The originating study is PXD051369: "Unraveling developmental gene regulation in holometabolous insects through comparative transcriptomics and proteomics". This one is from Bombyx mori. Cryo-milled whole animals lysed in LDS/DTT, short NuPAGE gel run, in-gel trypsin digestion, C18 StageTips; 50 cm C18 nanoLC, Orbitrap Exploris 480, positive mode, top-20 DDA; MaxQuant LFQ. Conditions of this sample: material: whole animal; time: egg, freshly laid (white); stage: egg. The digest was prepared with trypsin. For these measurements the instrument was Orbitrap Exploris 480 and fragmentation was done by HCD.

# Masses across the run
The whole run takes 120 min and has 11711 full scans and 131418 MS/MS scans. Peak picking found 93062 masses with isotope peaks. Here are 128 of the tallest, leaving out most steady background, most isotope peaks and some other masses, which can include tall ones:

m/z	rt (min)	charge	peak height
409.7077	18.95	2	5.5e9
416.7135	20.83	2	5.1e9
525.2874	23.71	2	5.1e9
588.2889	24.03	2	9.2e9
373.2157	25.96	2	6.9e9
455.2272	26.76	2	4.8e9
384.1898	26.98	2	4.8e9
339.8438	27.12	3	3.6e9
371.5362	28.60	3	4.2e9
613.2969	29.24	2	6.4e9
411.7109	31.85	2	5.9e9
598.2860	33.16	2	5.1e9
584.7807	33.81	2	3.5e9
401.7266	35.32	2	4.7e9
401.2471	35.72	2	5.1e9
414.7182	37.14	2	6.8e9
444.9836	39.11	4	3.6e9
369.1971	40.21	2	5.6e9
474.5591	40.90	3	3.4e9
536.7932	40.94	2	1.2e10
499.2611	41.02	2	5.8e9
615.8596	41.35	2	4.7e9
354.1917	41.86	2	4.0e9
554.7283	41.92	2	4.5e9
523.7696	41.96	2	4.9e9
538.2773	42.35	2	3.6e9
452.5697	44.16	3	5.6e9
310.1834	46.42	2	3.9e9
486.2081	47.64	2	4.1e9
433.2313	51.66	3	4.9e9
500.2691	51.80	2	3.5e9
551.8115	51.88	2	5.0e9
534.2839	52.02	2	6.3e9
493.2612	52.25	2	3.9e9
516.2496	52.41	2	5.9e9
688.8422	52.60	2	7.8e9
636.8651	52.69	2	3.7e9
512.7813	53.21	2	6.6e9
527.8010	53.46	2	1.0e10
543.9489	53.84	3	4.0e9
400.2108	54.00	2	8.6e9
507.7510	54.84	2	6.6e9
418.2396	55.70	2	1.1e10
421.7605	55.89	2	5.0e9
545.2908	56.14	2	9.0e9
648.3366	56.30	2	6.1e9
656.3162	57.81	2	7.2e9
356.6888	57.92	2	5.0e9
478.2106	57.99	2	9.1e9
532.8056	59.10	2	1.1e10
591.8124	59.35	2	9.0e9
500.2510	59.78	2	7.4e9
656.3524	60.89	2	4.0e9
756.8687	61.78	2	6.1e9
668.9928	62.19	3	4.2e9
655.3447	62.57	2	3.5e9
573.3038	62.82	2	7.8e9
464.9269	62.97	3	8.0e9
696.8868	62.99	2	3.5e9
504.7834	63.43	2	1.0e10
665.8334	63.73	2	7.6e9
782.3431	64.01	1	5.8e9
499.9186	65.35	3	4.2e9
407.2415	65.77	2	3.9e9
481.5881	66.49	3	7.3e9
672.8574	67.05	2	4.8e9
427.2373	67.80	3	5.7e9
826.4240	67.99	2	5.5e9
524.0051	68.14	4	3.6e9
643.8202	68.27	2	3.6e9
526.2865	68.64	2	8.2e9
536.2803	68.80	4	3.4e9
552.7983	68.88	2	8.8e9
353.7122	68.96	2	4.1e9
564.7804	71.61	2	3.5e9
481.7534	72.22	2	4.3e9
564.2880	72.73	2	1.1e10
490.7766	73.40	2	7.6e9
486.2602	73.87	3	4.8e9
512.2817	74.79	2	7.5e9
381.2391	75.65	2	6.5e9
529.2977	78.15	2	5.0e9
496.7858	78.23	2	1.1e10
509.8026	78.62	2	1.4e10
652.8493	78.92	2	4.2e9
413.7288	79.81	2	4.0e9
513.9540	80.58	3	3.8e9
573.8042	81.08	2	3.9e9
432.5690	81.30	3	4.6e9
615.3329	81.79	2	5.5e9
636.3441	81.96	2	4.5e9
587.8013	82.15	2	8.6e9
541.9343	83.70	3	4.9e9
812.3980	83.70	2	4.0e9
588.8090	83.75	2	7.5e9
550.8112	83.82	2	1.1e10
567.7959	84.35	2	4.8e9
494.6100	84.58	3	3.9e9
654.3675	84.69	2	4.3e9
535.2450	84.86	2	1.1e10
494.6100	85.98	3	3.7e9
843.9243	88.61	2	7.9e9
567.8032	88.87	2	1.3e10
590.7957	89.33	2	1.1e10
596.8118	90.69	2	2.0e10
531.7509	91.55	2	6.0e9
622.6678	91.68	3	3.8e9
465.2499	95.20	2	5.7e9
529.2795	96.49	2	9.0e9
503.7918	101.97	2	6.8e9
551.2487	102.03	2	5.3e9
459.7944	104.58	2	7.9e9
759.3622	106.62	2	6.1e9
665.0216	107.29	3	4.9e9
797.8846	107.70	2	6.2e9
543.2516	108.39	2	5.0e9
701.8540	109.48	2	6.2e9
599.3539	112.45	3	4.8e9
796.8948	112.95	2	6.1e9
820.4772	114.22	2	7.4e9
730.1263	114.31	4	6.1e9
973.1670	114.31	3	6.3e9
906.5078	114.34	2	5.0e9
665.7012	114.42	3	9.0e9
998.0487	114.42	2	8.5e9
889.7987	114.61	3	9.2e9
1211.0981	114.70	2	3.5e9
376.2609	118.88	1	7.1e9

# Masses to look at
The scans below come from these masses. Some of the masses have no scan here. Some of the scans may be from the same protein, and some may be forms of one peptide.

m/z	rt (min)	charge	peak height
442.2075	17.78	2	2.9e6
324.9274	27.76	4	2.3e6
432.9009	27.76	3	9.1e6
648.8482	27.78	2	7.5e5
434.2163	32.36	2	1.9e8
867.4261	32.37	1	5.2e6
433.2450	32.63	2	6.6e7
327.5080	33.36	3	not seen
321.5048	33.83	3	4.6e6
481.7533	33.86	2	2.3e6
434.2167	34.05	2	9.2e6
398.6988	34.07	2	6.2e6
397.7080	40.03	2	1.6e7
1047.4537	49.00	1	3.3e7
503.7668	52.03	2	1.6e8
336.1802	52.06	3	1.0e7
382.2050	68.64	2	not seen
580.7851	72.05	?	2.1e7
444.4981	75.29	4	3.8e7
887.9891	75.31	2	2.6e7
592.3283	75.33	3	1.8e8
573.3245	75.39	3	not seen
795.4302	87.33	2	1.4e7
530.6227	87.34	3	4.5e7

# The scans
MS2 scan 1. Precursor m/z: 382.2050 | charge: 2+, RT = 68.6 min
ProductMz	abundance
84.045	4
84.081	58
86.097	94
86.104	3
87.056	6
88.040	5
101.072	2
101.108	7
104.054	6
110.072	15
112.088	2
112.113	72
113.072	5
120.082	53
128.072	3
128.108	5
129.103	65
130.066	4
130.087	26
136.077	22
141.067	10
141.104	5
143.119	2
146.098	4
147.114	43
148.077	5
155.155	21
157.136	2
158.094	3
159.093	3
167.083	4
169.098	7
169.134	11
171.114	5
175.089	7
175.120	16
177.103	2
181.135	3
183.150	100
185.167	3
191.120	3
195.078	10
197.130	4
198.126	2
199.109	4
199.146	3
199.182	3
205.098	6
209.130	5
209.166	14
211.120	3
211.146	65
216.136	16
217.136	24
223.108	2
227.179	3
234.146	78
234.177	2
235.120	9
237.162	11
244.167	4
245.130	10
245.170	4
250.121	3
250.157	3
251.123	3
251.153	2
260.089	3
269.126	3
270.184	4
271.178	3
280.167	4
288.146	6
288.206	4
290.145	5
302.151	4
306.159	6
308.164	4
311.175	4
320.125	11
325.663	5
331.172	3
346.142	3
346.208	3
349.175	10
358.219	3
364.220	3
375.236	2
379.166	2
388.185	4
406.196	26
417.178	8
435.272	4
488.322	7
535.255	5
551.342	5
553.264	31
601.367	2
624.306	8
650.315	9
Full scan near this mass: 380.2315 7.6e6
Candidates, best first:
1) [Delta:H(2)C(2)]-IAFGDSK [fairly high, 85%]
2) anything else [very low, 15%]
Source protein: Low molecular mass lipoprotein PBMHP-6 (P09334)
Annotated peaks:
* 84.081 = Imm-K-NH3
* 86.097 = Imm-L/I
* 88.040 = Imm-D
* 101.108 = Imm-K
* 112.113 = a_1+
* 120.082 = Imm-F
* 129.103 = y_1-H2O+
* 130.087 = y_1-NH3+
* 147.114 = y_1+
* 177.103 = internal-FG-CO
* 183.150 = a_2+
* 205.098 = internal-FG
* 211.146 = b_2+
* 216.136 = y_2-H2O+
* 234.146 = y_2+
* 260.089 = internal-GDS
* 320.125 = internal-FGD
* 349.175 = y_3+
* 358.219 = b_3+
* 388.185 = y_4-H2O+
* 406.196 = y_4+
* 535.255 = y_5-H2O+
* 553.264 = y_5+
* 624.306 = y_6+

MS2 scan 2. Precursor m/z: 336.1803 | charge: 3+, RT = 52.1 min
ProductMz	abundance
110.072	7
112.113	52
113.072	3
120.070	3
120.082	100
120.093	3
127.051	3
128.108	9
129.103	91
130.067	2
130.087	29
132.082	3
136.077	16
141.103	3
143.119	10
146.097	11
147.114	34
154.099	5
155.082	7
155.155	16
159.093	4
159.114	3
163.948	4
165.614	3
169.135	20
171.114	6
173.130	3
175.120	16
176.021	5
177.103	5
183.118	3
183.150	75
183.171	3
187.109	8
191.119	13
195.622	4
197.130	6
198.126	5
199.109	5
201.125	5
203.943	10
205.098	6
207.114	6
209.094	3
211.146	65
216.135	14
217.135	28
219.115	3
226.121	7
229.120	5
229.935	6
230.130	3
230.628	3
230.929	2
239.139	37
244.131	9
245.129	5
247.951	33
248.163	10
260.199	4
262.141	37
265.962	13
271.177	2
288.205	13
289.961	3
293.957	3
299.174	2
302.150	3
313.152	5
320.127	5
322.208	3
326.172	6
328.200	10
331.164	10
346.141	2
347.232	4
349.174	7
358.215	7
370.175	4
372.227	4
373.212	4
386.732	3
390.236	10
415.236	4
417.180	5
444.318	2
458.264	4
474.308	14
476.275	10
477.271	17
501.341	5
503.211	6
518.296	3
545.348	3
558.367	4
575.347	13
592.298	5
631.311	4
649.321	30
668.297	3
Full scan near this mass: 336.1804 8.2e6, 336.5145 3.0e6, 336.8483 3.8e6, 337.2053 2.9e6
Compared with scan 1, the neutral mass is about 243.12 Da heavier. Shared peaks include that scan's b_2+, b_3+ and y_1+. Shifted by that mass: scan 1's y_2+ to 477.271 (y_4+ here), y_3+ to 592.298 (y_5+ here), y_4+ to 649.321 (y_6+ here).
Candidates, best first:
1) [Delta:H(2)C(2)]-IAFGDSKDK [fairly high, 85%]
2) anything else [very low, 15%]
Source protein: Low molecular mass lipoprotein PBMHP-6 (P09334)
Annotated peaks:
* 112.113 = a_1+
* 120.082 = Imm-F
* 129.103 = y_1-H2O+
* 130.087 = y_1-NH3+
* 147.114 = y_1+
* 177.103 = internal-FG-CO
* 183.150 = a_2+
* 187.109 = y_3-NH3++
* 191.119 = internal-AF-CO
* 195.622 = y_3++
* 198.126 = internal-SK-H2O
* 205.098 = internal-FG
* 211.146 = b_2+
* 216.135 = internal-SK
* 219.115 = internal-AF
* 230.130 = y_4-H2O++
* 230.628 = y_4-NH3++
* 239.139 = y_4++
* 244.131 = y_2-H2O+
* 262.141 = y_2+
* 313.152 = internal-DSK-H2O
* 320.127 = internal-FGD
* 331.164 = internal-DSK
* 358.215 = b_3+
* 372.227 = y_3-H2O+
* 373.212 = y_3-NH3+
* 390.236 = y_3+
* 415.236 = b_4+
* 477.271 = y_4+
* 592.298 = y_5+
* 631.311 = y_6-H2O+
* 649.321 = y_6+

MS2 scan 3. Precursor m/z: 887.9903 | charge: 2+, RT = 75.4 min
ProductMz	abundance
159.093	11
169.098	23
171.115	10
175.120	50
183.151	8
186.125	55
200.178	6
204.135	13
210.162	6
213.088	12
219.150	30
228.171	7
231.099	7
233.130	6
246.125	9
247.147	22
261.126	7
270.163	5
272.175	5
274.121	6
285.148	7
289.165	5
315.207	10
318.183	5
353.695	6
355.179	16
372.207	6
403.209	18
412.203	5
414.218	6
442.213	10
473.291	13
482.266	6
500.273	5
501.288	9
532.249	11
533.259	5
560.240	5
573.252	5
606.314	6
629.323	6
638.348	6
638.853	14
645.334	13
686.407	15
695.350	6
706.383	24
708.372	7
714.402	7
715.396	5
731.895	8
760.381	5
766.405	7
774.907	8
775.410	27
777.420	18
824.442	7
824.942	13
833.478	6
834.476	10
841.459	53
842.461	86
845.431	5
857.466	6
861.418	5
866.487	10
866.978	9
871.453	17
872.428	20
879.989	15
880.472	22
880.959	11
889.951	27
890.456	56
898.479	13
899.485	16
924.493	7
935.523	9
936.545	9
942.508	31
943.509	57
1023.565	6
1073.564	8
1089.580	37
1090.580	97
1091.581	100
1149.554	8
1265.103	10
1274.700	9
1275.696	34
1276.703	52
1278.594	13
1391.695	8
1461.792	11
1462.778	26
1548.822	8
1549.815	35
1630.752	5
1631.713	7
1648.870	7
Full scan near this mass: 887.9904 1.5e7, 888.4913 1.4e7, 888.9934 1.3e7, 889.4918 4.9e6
Candidates, best first:
1) KVSWK[Carbamidomethyl]FTPVLENNR [fairly high, 90%]
Source protein: Low molecular mass lipoprotein PBMHP-6 (P09334)
Annotated peaks:
* 159.093 = Imm-W
* 175.120 = y_1+
* 200.178 = a_2+
* 210.162 = b_2-H2O+
* 228.171 = b_2+
* 289.165 = y_2+
* 315.207 = b_3+
* 403.209 = y_3+
* 473.291 = a_4+
* 501.288 = b_4+
* 532.249 = y_4+
* 645.334 = y_5+
* 686.407 = b_5+
* 824.442 = y_7-NH3+
* 833.478 = b_6+
* 841.459 = y_7+
* 924.493 = y_8-H2O+
* 942.508 = y_8+
* 1089.580 = y_9+
* 1274.700 = y_10+

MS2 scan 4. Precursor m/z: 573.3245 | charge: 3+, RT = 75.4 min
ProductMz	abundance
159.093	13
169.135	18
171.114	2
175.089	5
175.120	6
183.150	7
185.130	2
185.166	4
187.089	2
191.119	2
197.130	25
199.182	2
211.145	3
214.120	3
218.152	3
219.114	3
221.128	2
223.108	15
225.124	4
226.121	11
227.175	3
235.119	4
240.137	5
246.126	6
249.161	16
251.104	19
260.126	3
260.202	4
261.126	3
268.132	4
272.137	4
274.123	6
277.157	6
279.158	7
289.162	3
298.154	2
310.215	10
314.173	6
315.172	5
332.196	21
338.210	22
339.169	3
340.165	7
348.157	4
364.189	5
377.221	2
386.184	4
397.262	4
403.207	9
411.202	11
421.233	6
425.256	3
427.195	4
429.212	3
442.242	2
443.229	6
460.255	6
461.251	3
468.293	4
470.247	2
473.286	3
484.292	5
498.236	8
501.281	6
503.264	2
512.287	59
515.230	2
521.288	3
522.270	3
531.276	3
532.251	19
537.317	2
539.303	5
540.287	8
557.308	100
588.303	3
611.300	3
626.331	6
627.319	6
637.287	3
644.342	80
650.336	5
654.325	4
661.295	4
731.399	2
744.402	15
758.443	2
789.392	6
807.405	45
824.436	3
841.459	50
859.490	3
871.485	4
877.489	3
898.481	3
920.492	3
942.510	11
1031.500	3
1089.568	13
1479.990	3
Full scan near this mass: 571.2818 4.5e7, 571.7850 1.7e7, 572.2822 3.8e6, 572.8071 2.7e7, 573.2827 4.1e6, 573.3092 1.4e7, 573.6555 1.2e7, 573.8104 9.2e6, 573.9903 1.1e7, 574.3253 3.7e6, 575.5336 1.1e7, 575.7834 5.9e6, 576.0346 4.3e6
Compared with scan 3, this peptide measures about 57.01 Da lighter. Shared peaks include that scan's b_4+, y_1+, y_2+, y_3+, y_4+, y_7+, y_8+ and y_9+.
Candidates, best first:
1) KVSWKFTPVLENNR [fairly high, 90%]
Source protein: Low molecular mass lipoprotein PBMHP-6 (P09334)
Annotated peaks:
* 159.093 = Imm-W
* 175.120 = y_1+
* 211.145 = b_2-NH3+
* 272.137 = y_2-NH3+
* 289.162 = y_2+
* 310.215 = internal-PVL
* 364.189 = y_6-NH3++
* 377.221 = internal-KFT
* 386.184 = y_3-NH3+
* 403.207 = y_3+
* 421.233 = y_7++
* 501.281 = b_4+
* 515.230 = y_4-NH3+
* 532.251 = y_4+
* 537.317 = b_9++
* 627.319 = y_5-H2O+
* 744.402 = y_6+
* 758.443 = b_6-H2O+
* 824.436 = y_7-NH3+
* 841.459 = y_7+
* 859.490 = b_7-H2O+
* 877.489 = b_7+
* 942.510 = y_8+
* 1089.568 = y_9+

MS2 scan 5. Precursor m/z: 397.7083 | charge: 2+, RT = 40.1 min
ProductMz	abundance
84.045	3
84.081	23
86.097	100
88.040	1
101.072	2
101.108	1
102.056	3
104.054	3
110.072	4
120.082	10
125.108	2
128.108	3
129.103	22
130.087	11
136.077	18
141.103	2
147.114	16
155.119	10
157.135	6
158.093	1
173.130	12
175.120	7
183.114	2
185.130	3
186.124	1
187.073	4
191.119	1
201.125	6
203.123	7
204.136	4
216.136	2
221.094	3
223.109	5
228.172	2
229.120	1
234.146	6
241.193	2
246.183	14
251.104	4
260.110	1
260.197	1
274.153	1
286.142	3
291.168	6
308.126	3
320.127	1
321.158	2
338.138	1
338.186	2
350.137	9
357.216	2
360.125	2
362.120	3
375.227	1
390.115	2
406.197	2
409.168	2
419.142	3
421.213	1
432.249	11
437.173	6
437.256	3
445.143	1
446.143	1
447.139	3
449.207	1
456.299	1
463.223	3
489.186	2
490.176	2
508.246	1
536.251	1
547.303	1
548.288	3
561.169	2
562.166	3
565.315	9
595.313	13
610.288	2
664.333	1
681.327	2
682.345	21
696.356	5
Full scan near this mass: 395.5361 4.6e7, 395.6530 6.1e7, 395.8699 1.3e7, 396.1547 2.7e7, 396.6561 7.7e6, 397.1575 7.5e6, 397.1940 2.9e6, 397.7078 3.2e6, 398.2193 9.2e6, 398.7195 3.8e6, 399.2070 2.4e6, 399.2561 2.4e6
Candidates, best first:
1) IAFGD[Carbamidomethyl]SK [medium, 75%]
2) anything else [very low, 25%]
Source protein: Low molecular mass lipoprotein PBMHP-6 (P09334), if the peptide is right
Annotated peaks:
* 84.081 = Imm-K-NH3
* 86.097 = Imm-L/I
* 101.108 = Imm-K
* 120.082 = Imm-F
* 129.103 = y_1-H2O+
* 130.087 = y_1-NH3+
* 147.114 = y_1+
* 157.135 = a_2+
* 185.130 = b_2+
* 216.136 = y_2-H2O+
* 223.109 = y_4-H2O++
* 234.146 = y_2+
* 406.197 = y_3+
* 463.223 = y_4+
* 610.288 = y_5+
* 681.327 = y_6+

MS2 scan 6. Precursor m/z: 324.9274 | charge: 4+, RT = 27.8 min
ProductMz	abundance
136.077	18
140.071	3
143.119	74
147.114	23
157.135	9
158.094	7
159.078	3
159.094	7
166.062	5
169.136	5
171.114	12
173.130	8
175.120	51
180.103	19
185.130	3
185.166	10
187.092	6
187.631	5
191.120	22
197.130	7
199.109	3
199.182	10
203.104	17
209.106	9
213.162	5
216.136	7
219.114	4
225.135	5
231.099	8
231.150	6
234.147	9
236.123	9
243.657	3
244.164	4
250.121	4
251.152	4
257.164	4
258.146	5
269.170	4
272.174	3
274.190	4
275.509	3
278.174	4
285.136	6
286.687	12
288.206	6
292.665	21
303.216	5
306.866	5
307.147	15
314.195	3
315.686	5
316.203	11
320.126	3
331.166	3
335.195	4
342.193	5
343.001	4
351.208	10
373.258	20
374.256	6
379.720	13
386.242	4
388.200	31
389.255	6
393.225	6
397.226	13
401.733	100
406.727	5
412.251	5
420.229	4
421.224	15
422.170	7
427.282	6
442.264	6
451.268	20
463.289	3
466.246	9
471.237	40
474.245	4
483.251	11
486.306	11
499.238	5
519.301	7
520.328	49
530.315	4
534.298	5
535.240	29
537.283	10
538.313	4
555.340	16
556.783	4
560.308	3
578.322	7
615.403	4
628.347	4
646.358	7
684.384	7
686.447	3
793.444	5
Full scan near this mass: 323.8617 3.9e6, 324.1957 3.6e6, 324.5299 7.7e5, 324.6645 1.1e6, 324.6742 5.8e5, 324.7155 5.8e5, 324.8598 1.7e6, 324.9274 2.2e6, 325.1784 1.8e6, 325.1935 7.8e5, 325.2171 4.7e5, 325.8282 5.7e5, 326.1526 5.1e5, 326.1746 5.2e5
Candidates, best first:
1) IAFGDSKDKTSK [fairly high, 90%]
Source protein: Low molecular mass lipoprotein PBMHP-6 (P09334)
Annotated peaks:
* 147.114 = y_1+
* 157.135 = a_2+
* 159.094 = y_3-H2O++
* 185.130 = b_2+
* 216.136 = y_2-H2O+
* 234.147 = y_2+
* 335.195 = y_3+
* 397.226 = y_7++
* 463.289 = y_4+
* 474.245 = y_9-H2O++
* 483.251 = y_9++
* 556.783 = y_10++
* 560.308 = y_5-H2O+
* 578.322 = y_5+
* 793.444 = y_7+

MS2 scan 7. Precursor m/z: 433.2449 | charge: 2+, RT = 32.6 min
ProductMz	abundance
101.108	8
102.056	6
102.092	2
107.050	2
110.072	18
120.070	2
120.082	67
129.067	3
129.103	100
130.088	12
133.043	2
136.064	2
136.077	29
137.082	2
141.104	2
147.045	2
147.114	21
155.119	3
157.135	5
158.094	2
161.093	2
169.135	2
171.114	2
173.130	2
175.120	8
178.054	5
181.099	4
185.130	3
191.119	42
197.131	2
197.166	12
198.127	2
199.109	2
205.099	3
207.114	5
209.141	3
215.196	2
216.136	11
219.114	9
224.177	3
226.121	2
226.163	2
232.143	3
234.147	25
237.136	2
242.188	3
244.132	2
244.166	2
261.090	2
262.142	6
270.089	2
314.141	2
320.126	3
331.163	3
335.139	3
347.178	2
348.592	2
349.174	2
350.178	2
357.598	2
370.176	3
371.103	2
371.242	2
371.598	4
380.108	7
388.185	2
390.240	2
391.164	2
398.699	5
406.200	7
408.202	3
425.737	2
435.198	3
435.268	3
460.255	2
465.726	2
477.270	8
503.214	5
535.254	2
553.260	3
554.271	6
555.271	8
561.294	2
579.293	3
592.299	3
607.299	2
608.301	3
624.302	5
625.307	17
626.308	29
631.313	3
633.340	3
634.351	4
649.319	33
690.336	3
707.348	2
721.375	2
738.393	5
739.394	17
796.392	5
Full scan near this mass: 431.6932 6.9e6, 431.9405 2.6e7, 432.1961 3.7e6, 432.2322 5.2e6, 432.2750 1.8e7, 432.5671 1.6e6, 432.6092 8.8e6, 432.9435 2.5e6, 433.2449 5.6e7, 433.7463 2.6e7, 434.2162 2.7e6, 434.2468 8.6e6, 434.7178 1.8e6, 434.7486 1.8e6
Relative to scan 1, this peptide measures about 102.08 Da heavier. Shared peaks include scan 1's y_1+, y_2+, y_3+, y_4+, y_5+ and y_6+.
Candidates, best first:
1) KIAFGDSK [high, 99%]
Source protein: Low molecular mass lipoprotein PBMHP-6 (P09334)
Annotated peaks:
* 101.108 = a_1+
* 120.082 = Imm-F
* 129.103 = y_1-H2O+
* 130.088 = y_1-NH3+
* 147.114 = y_1+
* 216.136 = y_2-H2O+
* 224.177 = b_2-H2O+
* 234.147 = y_2+
* 242.188 = b_2+
* 320.126 = internal-FGD
* 331.163 = y_3-H2O+
* 349.174 = y_3+
* 388.185 = y_4-H2O+
* 391.164 = internal-AFGD
* 406.200 = y_4+
* 535.254 = y_5-H2O+
* 553.260 = y_5+
* 624.302 = y_6+

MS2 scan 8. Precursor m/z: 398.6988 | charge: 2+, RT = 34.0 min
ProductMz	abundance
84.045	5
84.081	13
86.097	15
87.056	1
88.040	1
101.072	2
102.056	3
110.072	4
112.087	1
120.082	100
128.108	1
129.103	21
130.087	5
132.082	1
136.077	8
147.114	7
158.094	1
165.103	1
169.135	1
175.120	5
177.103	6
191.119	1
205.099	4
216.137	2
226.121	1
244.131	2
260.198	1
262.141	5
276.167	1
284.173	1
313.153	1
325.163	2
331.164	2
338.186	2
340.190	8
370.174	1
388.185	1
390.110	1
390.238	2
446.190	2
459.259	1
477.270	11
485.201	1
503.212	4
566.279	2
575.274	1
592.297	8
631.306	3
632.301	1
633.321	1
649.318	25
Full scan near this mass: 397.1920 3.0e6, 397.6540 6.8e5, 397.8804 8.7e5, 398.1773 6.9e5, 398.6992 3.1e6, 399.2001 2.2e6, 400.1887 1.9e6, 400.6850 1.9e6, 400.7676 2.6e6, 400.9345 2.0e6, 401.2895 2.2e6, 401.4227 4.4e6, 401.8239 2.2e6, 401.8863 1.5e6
Compared with scan 2, this peptide measures about 210.14 Da lighter. Recurring here: scan 2's y_1+, y_2+, y_3+, y_4+, y_5+ and y_6+. Shifted by that mass: scan 2's b_4+ to 205.099 (b_2+ here).
Candidates, best first:
1) FGDSKDK [high, 99%]
Source protein: Low molecular mass lipoprotein PBMHP-6 (P09334)
Annotated peaks:
* 84.081 = Imm-K-NH3
* 88.040 = Imm-D
* 120.082 = Imm-F
* 129.103 = y_1-H2O+
* 130.087 = y_1-NH3+
* 147.114 = y_1+
* 177.103 = a_2+
* 205.099 = b_2+
* 216.137 = internal-SK
* 244.131 = y_2-H2O+
* 262.141 = y_2+
* 313.153 = internal-DSK-H2O
* 325.163 = y_6++
* 331.164 = internal-DSK
* 388.185 = internal-GDSK
* 390.238 = y_3+
* 446.190 = internal-DSKD
* 459.259 = y_4-H2O+
* 477.270 = y_4+
* 575.274 = y_5-NH3+
* 592.297 = y_5+
* 631.306 = y_6-H2O+
* 649.318 = y_6+

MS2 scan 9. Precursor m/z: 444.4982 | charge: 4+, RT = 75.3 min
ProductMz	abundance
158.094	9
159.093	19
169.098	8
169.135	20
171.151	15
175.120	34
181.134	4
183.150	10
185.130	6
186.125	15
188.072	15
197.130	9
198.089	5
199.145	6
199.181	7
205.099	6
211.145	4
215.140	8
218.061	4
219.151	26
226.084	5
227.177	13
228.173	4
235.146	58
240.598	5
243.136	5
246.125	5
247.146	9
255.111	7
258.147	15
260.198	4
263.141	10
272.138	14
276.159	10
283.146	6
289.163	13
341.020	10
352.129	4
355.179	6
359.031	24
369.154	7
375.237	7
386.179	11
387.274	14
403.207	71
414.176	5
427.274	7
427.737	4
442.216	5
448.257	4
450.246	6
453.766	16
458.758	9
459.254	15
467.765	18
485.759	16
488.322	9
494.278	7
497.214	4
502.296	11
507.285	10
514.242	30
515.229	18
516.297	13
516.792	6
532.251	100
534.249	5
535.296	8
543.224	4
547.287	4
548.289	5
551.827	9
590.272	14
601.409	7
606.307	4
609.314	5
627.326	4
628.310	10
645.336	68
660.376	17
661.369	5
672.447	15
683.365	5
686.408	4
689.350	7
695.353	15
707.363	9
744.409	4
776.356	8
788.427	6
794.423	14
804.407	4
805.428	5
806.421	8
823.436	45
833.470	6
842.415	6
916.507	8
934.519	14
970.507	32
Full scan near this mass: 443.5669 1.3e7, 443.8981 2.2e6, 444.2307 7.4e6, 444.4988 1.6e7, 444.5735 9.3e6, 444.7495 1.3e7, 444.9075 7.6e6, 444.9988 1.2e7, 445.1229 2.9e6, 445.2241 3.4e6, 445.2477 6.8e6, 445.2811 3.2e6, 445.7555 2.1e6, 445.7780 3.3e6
Candidates, best first:
1) K[Carbamidomethyl]VSWKFTPVLENNR [low, 45%]
2) KVSWK[Carbamidomethyl]FTPVLENNR [very low, 15%]
3) [Carbamidomethyl]-KVSWKFTPVLENNR [very low, 15%]
4) anything else [very low, 25%]
The fragments leave the site open.
Source protein: Low molecular mass lipoprotein PBMHP-6 (P09334), if the peptide is right
Annotated peaks (top candidate):
* 158.094 = y_1-NH3+
* 159.093 = Imm-W
* 169.135 = internal-PV-CO
* 175.120 = y_1+
* 197.130 = internal-PV
* 215.140 = internal-LE-CO
* 243.136 = internal-LE
* 272.138 = y_2-NH3+
* 289.163 = y_2+
* 386.179 = y_3-NH3+
* 403.207 = y_3+
* 458.758 = b_7-H2O++
* 459.254 = b_7-NH3++
* 467.765 = b_7++
* 507.285 = b_8-H2O++
* 514.242 = y_4-H2O+
* 515.229 = y_4-NH3+
* 516.297 = b_8++
* 532.251 = y_4+
* 627.326 = y_5-H2O+
* 628.310 = y_5-NH3+
* 645.336 = y_5+
* 686.408 = b_5+
* 744.409 = y_6+
* 823.436 = y_7-H2O+
* 833.470 = b_6+
* 916.507 = b_7-H2O+
* 934.519 = b_7+

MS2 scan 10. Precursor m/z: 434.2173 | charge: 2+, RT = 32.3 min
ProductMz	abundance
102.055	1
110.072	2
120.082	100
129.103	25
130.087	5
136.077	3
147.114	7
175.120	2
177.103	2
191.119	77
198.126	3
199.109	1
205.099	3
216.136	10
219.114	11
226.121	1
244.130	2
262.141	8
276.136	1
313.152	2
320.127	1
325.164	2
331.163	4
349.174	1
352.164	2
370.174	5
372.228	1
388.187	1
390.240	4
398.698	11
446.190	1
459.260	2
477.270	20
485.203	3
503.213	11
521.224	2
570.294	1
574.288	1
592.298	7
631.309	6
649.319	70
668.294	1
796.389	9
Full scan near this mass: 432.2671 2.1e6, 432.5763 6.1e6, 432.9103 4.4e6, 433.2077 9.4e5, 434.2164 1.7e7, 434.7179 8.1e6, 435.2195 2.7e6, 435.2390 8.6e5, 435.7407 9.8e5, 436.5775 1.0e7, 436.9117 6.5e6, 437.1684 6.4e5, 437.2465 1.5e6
Relative to scan 8, the neutral mass is about 71.04 Da heavier. The peaks in common include that scan's y_1+, y_2+, y_3+, y_4+, y_5+, y_6+ and y_6++. Shifted by that mass: that scan's b_2+ to 276.136 (b_3+ here).
Candidates, best first:
1) AFGDSKDK [high, 99%]
Source protein: Low molecular mass lipoprotein PBMHP-6 (P09334)
Annotated peaks:
* 120.082 = Imm-F
* 129.103 = y_1-H2O+
* 130.087 = y_1-NH3+
* 147.114 = y_1+
* 177.103 = internal-FG-CO
* 191.119 = a_2+
* 198.126 = internal-SK-H2O
* 205.099 = internal-FG
* 216.136 = internal-SK
* 219.114 = b_2+
* 244.130 = y_2-H2O+
* 262.141 = y_2+
* 276.136 = b_3+
* 313.152 = internal-DSK-H2O
* 320.127 = internal-FGD
* 325.164 = y_6++
* 331.163 = internal-DSK
* 372.228 = y_3-H2O+
* 388.187 = internal-GDSK
* 390.240 = y_3+
* 398.698 = y_7++
* 446.190 = internal-DSKD
* 459.260 = y_4-H2O+
* 477.270 = y_4+
* 574.288 = y_5-H2O+
* 592.298 = y_5+
* 631.309 = y_6-H2O+
* 649.319 = y_6+
* 796.389 = y_7+

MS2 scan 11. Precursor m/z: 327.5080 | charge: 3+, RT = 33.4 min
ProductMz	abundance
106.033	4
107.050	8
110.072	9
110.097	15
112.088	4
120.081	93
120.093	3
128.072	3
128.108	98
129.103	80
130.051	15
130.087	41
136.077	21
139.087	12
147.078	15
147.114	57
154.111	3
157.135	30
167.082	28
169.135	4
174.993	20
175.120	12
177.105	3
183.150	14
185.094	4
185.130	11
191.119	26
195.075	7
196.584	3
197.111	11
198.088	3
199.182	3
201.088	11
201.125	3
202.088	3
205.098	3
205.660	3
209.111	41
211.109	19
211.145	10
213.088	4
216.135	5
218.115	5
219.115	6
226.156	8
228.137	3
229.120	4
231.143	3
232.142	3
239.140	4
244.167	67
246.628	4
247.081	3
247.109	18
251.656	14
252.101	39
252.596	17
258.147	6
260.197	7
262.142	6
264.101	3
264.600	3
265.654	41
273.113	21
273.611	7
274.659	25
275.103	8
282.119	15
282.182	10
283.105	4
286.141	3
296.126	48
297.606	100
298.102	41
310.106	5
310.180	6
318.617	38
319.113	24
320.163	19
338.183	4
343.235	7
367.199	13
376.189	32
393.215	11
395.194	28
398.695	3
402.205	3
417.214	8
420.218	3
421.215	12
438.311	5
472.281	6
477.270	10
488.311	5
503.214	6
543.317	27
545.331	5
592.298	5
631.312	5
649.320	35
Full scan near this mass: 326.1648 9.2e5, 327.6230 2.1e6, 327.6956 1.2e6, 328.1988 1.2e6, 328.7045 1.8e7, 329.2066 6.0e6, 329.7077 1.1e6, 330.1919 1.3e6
Relative to scan 2, this peptide measures about 26.02 Da lighter. Shared peaks include scan 2's y_1+, y_2+, y_4+, y_4++, y_5+ and y_6+. Moved by the same mass: scan 2's b_2+ to 185.130.
Candidates, best first:
1) IAFGDSKDK [high, 99%]
Source protein: Low molecular mass lipoprotein PBMHP-6 (P09334)
Annotated peaks:
* 120.081 = Imm-F
* 129.103 = y_1-H2O+
* 130.087 = y_1-NH3+
* 147.114 = y_1+
* 157.135 = a_2+
* 185.130 = b_2+
* 239.140 = y_4++
* 262.142 = y_2+
* 398.695 = y_7++
* 477.270 = y_4+
* 592.298 = y_5+
* 631.312 = y_6-H2O+
* 649.320 = y_6+

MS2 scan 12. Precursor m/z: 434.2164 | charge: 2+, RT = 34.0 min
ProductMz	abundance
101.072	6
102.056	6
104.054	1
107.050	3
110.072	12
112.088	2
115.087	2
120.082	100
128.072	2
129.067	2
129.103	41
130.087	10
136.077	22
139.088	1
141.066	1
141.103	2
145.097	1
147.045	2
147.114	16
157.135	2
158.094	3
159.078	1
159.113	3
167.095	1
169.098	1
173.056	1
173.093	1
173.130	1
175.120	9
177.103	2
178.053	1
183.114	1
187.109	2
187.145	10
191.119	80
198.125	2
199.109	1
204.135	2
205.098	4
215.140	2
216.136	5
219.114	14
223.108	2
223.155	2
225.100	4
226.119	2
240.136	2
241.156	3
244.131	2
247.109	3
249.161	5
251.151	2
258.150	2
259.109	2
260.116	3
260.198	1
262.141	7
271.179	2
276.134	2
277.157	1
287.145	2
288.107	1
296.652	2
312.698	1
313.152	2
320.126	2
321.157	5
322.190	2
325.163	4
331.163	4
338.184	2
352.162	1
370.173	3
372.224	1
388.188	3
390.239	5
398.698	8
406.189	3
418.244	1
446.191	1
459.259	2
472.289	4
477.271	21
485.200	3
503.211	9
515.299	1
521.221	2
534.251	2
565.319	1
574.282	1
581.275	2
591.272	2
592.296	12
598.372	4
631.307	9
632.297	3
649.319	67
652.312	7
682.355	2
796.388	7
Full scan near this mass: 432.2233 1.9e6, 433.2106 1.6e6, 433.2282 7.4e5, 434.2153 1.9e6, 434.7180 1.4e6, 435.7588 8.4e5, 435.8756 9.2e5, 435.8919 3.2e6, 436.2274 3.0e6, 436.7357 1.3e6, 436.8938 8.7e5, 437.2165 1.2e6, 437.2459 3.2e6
The same precursor as scan 10, but 2 min later. The peaks in common include that scan's y_2+, y_3+, y_4+, y_5+, y_6+, y_6++, y_7+ and y_7++.
Candidates, best first:
1) AFGDSKDK [high, 99%]
Source protein: Low molecular mass lipoprotein PBMHP-6 (P09334)
Annotated peaks:
* 120.082 = Imm-F
* 129.103 = y_1-H2O+
* 130.087 = y_1-NH3+
* 147.114 = y_1+
* 173.056 = internal-GD
* 177.103 = internal-FG-CO
* 191.119 = a_2+
* 198.125 = internal-SK-H2O
* 205.098 = internal-FG
* 216.136 = internal-SK
* 219.114 = b_2+
* 244.131 = y_2-H2O+
* 262.141 = y_2+
* 276.134 = b_3+
* 296.652 = y_5++
* 313.152 = internal-DSK-H2O
* 320.126 = internal-FGD
* 325.163 = y_6++
* 331.163 = internal-DSK
* 352.162 = b_7-H2O++
* 372.224 = y_3-H2O+
* 388.188 = internal-GDSK
* 390.239 = y_3+
* 398.698 = y_7++
* 446.191 = internal-DSKD
* 459.259 = y_4-H2O+
* 477.271 = y_4+
* 574.282 = y_5-H2O+
* 592.296 = y_5+
* 631.307 = y_6-H2O+
* 632.297 = y_6-NH3+
* 649.319 = y_6+
* 796.388 = y_7+

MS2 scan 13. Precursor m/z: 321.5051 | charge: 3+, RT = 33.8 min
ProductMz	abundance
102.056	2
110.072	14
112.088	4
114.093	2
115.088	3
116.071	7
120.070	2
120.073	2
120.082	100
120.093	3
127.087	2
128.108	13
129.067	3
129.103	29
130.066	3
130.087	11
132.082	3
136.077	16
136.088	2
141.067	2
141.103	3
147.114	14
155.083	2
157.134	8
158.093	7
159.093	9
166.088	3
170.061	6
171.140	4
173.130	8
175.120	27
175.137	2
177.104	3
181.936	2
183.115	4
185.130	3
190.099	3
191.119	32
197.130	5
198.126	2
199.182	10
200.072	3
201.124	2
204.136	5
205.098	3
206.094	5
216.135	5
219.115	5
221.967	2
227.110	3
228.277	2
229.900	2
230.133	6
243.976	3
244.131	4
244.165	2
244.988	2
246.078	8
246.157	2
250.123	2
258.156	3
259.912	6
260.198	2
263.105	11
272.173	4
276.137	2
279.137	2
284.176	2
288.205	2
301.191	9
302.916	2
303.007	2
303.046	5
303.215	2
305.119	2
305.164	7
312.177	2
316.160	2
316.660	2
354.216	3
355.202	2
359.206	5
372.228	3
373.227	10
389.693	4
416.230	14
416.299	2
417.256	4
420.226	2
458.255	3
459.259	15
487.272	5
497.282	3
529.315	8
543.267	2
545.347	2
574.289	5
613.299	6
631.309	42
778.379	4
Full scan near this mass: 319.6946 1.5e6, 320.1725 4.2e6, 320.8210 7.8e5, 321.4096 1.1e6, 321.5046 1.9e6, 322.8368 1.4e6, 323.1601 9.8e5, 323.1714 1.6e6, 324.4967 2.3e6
Relative to scan 11, this peptide measures about 18.01 Da lighter. Recurring here: that scan's b_2+ and y_1+. Shifted by that mass, divided by the ion's charge: scan 11's y_2+ to 244.131, y_4+ to 459.259, y_4++ to 230.133, y_5+ to 574.289, y_6+ to 631.309.
Candidates, best first:
1) IAFGDSKD[Dehydrated]K [fairly high, 85%]
2) anything else [very low, 15%]
Source protein: Low molecular mass lipoprotein PBMHP-6 (P09334)
Annotated peaks:
* 120.082 = Imm-F
* 129.103 = y_1-H2O+
* 130.087 = y_1-NH3+
* 147.114 = y_1+
* 157.134 = a_2+
* 185.130 = b_2+
* 230.133 = y_4++
* 244.131 = y_2+
* 276.137 = internal-AFG
* 279.137 = y_5-NH3++
* 316.160 = y_6++
* 354.216 = y_3-H2O+
* 355.202 = y_3-NH3+
* 372.228 = y_3+
* 389.693 = y_7++
* 459.259 = y_4+
* 574.289 = y_5+
* 613.299 = y_6-H2O+
* 631.309 = y_6+
* 778.379 = y_7+

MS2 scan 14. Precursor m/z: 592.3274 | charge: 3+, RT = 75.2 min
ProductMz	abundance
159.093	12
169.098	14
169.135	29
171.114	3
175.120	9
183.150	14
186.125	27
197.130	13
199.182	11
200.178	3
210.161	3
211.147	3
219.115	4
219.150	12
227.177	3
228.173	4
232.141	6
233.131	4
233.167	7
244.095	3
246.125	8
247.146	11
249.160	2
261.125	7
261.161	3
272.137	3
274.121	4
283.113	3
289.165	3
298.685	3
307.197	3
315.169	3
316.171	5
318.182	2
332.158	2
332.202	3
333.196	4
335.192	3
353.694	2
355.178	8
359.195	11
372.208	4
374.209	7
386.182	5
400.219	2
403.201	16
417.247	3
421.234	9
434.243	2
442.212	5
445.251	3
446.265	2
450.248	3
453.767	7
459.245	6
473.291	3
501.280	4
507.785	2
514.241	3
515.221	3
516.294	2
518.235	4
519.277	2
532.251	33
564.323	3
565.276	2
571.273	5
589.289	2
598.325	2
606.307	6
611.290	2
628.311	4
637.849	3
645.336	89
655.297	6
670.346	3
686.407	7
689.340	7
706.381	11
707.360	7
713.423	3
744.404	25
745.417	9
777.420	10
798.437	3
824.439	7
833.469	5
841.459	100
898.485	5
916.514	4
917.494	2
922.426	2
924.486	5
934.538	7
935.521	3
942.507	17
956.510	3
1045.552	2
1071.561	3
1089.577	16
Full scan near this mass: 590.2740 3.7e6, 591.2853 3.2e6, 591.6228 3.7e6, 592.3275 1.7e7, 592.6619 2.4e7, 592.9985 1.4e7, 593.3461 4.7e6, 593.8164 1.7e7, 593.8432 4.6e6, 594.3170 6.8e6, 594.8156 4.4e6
The same neutral mass as scan 3, at another charge and at about the same time. The peaks in common include that scan's y_1+, y_2+, y_3+, y_4+, y_5+, y_7+, y_8+ and y_9+.
Candidates, best first:
1) KVSWK[Carbamidomethyl]FTPVLENNR [medium, 80%]
2) anything else [very low, 20%]
Source protein: Low molecular mass lipoprotein PBMHP-6 (P09334), if the peptide is right
Annotated peaks:
* 159.093 = Imm-W
* 169.135 = internal-PV-CO
* 175.120 = y_1+
* 197.130 = internal-PV
* 200.178 = a_2+
* 210.161 = b_2-H2O+
* 211.147 = b_2-NH3+
* 228.173 = b_2+
* 244.095 = internal-EN
* 246.125 = internal-SW-CO
* 272.137 = y_2-NH3+
* 274.121 = internal-SW
* 289.165 = y_2+
* 333.196 = internal-K[Carbamidomethyl]F
* 335.192 = b_5-NH3++
* 372.208 = internal-WK[Carbamidomethyl]
* 386.182 = y_3-NH3+
* 403.201 = y_3+
* 417.247 = b_6++
* 421.234 = y_7++
* 434.243 = internal-K[Carbamidomethyl]FT
* 445.251 = internal-FTPV
* 459.245 = b_7-NH3++
* 473.291 = a_4+
* 501.280 = b_4+
* 507.785 = b_8-NH3++
* 514.241 = y_4-H2O+
* 515.221 = y_4-NH3+
* 516.294 = b_8++
* 519.277 = internal-WK[Carbamidomethyl]F
* 532.251 = y_4+
* 606.307 = internal-SWK[Carbamidomethyl]F
* 628.311 = y_5-NH3+
* 637.849 = y_10++
* 645.336 = y_5+
* 686.407 = b_5+
* 744.404 = y_6+
* 824.439 = y_7-NH3+
* 833.469 = b_6+
* 841.459 = y_7+
* 916.514 = b_7-H2O+
* 917.494 = b_7-NH3+
* 924.486 = y_8-H2O+
* 942.507 = y_8+
* 1071.561 = y_9-H2O+
* 1089.577 = y_9+

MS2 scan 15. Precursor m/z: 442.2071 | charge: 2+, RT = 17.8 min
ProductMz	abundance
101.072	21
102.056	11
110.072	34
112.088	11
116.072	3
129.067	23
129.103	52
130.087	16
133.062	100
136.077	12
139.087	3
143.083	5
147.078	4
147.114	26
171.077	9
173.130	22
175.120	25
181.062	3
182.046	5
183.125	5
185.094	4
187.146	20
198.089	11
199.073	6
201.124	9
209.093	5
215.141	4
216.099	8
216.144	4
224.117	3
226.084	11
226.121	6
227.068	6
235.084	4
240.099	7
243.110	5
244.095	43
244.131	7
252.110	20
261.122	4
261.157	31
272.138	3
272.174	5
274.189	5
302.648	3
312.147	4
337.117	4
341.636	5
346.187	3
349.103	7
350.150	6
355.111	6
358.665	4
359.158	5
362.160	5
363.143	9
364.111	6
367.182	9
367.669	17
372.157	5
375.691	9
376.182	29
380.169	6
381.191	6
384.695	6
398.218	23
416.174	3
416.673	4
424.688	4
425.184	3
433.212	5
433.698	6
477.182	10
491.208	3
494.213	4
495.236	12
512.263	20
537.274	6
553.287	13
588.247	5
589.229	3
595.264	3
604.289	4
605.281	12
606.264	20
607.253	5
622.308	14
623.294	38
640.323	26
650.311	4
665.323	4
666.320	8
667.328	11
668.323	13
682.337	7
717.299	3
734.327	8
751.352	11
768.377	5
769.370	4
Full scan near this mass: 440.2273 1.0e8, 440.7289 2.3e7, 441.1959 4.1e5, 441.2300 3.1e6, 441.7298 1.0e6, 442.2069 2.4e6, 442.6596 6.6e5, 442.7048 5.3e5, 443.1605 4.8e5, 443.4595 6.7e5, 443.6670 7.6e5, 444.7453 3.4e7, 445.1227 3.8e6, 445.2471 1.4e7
Candidates, best first:
1) DQQNHNK [high, 99%]
Source protein: Low molecular mass lipoprotein PBMHP-6 (P09334)
Annotated peaks:
* 101.072 = Imm-Q
* 110.072 = Imm-H
* 129.103 = y_1-H2O+
* 130.087 = y_1-NH3+
* 147.114 = y_1+
* 216.099 = a_2+
* 226.084 = b_2-H2O+
* 227.068 = b_2-NH3+
* 244.095 = b_2+
* 244.131 = y_2-NH3+
* 261.157 = y_2+
* 312.147 = y_5-NH3++
* 372.157 = b_3+
* 376.182 = y_6-NH3++
* 380.169 = internal-QNH
* 381.191 = y_3-NH3+
* 384.695 = y_6++
* 398.218 = y_3+
* 433.698 = precursor-NH3++
* 494.213 = internal-QNHN
* 495.236 = y_4-NH3+
* 512.263 = y_4+
* 623.294 = y_5-NH3+
* 640.323 = y_5+
* 751.352 = y_6-NH3+
* 768.377 = y_6+

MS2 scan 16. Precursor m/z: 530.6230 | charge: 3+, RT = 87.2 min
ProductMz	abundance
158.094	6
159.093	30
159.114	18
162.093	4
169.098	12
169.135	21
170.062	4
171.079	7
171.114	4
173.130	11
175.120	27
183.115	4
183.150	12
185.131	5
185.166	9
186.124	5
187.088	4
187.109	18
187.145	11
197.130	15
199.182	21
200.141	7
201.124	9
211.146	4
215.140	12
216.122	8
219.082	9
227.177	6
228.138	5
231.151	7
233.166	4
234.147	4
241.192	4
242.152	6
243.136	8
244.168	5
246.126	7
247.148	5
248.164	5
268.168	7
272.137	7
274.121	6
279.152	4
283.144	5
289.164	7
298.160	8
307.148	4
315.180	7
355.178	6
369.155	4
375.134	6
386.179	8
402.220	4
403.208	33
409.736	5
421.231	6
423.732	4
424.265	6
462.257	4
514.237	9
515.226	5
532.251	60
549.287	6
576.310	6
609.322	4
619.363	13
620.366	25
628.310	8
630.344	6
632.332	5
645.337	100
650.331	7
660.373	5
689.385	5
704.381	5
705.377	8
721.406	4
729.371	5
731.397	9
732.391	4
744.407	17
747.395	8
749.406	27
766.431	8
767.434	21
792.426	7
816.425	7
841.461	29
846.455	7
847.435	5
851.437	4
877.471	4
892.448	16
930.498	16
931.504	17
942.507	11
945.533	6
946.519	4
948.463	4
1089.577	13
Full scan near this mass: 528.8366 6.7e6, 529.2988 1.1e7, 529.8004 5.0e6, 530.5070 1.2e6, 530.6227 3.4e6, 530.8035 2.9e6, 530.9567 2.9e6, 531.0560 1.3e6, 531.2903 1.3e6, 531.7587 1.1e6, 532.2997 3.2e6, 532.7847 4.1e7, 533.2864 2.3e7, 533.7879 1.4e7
Against scan 4, this peptide measures about 128.10 Da lighter. Recurring here: scan 4's y_2+, y_3+, y_4+, y_6+, y_7+, y_7++, y_8+ and y_9+.
Candidates, best first:
1) VSWKFTPVLENNR [high, 99%]
Source protein: Low molecular mass lipoprotein PBMHP-6 (P09334)
Annotated peaks:
* 158.094 = y_1-NH3+
* 159.093 = Imm-W
* 159.114 = a_2+
* 169.098 = b_2-H2O+
* 169.135 = internal-PV-CO
* 175.120 = y_1+
* 187.109 = b_2+
* 197.130 = internal-PV
* 215.140 = internal-LE-CO
* 243.136 = internal-LE
* 246.126 = internal-SW-CO
* 272.137 = y_2-NH3+
* 274.121 = internal-SW
* 289.164 = y_2+
* 355.178 = b_3-H2O+
* 386.179 = y_3-NH3+
* 403.208 = y_3+
* 421.231 = y_7++
* 423.732 = b_7++
* 514.237 = y_4-H2O+
* 515.226 = y_4-NH3+
* 532.251 = y_4+
* 549.287 = internal-SWKF
* 628.310 = y_5-NH3+
* 630.344 = b_5-H2O+
* 645.337 = y_5+
* 721.406 = a_6+
* 731.397 = b_6-H2O+
* 744.407 = y_6+
* 749.406 = b_6+
* 841.461 = y_7+
* 846.455 = b_7+
* 942.507 = y_8+
* 945.533 = b_8+
* 1089.577 = y_9+

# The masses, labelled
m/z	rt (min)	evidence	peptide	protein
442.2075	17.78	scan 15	DQQNHNK	Low molecular mass lipoprotein PBMHP-6 (P09334)
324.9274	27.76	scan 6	IAFGDSKDKTSK	Low molecular mass lipoprotein PBMHP-6 (P09334)
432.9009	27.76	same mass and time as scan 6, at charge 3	IAFGDSKDKTSK	Low molecular mass lipoprotein PBMHP-6 (P09334)
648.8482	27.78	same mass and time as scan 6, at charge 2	IAFGDSKDKTSK	Low molecular mass lipoprotein PBMHP-6 (P09334)
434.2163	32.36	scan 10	AFGDSKDK	Low molecular mass lipoprotein PBMHP-6 (P09334)
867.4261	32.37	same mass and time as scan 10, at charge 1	AFGDSKDK	Low molecular mass lipoprotein PBMHP-6 (P09334)
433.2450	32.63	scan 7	KIAFGDSK	Low molecular mass lipoprotein PBMHP-6 (P09334)
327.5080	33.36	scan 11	IAFGDSKDK	Low molecular mass lipoprotein PBMHP-6 (P09334)
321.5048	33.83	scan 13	IAFGDSKD[Dehydrated]K	Low molecular mass lipoprotein PBMHP-6 (P09334)
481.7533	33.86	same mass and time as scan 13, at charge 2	IAFGDSKD[Dehydrated]K	Low molecular mass lipoprotein PBMHP-6 (P09334)
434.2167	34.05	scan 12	AFGDSKDK	Low molecular mass lipoprotein PBMHP-6 (P09334)
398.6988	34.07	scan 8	FGDSKDK	Low molecular mass lipoprotein PBMHP-6 (P09334)
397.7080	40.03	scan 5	IAFGD[Carbamidomethyl]SK (uncertain)	Low molecular mass lipoprotein PBMHP-6 (P09334), if the peptide is right
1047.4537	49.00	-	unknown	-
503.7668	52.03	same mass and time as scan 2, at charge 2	[Delta:H(2)C(2)]-IAFGDSKDK	Low molecular mass lipoprotein PBMHP-6 (P09334)
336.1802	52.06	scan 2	[Delta:H(2)C(2)]-IAFGDSKDK	Low molecular mass lipoprotein PBMHP-6 (P09334)
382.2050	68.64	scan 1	[Delta:H(2)C(2)]-IAFGDSK	Low molecular mass lipoprotein PBMHP-6 (P09334)
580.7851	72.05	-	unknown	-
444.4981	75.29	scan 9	K[Carbamidomethyl]VSWKFTPVLENNR (only a guess)	Low molecular mass lipoprotein PBMHP-6 (P09334), if the peptide is right
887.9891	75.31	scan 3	KVSWK[Carbamidomethyl]FTPVLENNR	Low molecular mass lipoprotein PBMHP-6 (P09334)
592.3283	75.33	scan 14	KVSWK[Carbamidomethyl]FTPVLENNR (uncertain)	Low molecular mass lipoprotein PBMHP-6 (P09334), if the peptide is right
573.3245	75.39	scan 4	KVSWKFTPVLENNR	Low molecular mass lipoprotein PBMHP-6 (P09334)
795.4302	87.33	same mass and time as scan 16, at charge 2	VSWKFTPVLENNR	Low molecular mass lipoprotein PBMHP-6 (P09334)
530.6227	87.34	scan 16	VSWKFTPVLENNR	Low molecular mass lipoprotein PBMHP-6 (P09334)

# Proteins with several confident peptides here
- Scans 1, 2, 3, 4, 6, 7, 8, 10, 11, 12, 13, 15 and 16: 9 peptides of Low molecular mass lipoprotein PBMHP-6 (P09334). These scans cover residues 124-156 of its 256 residues. Scans 5, 9 and 14 may belong here too.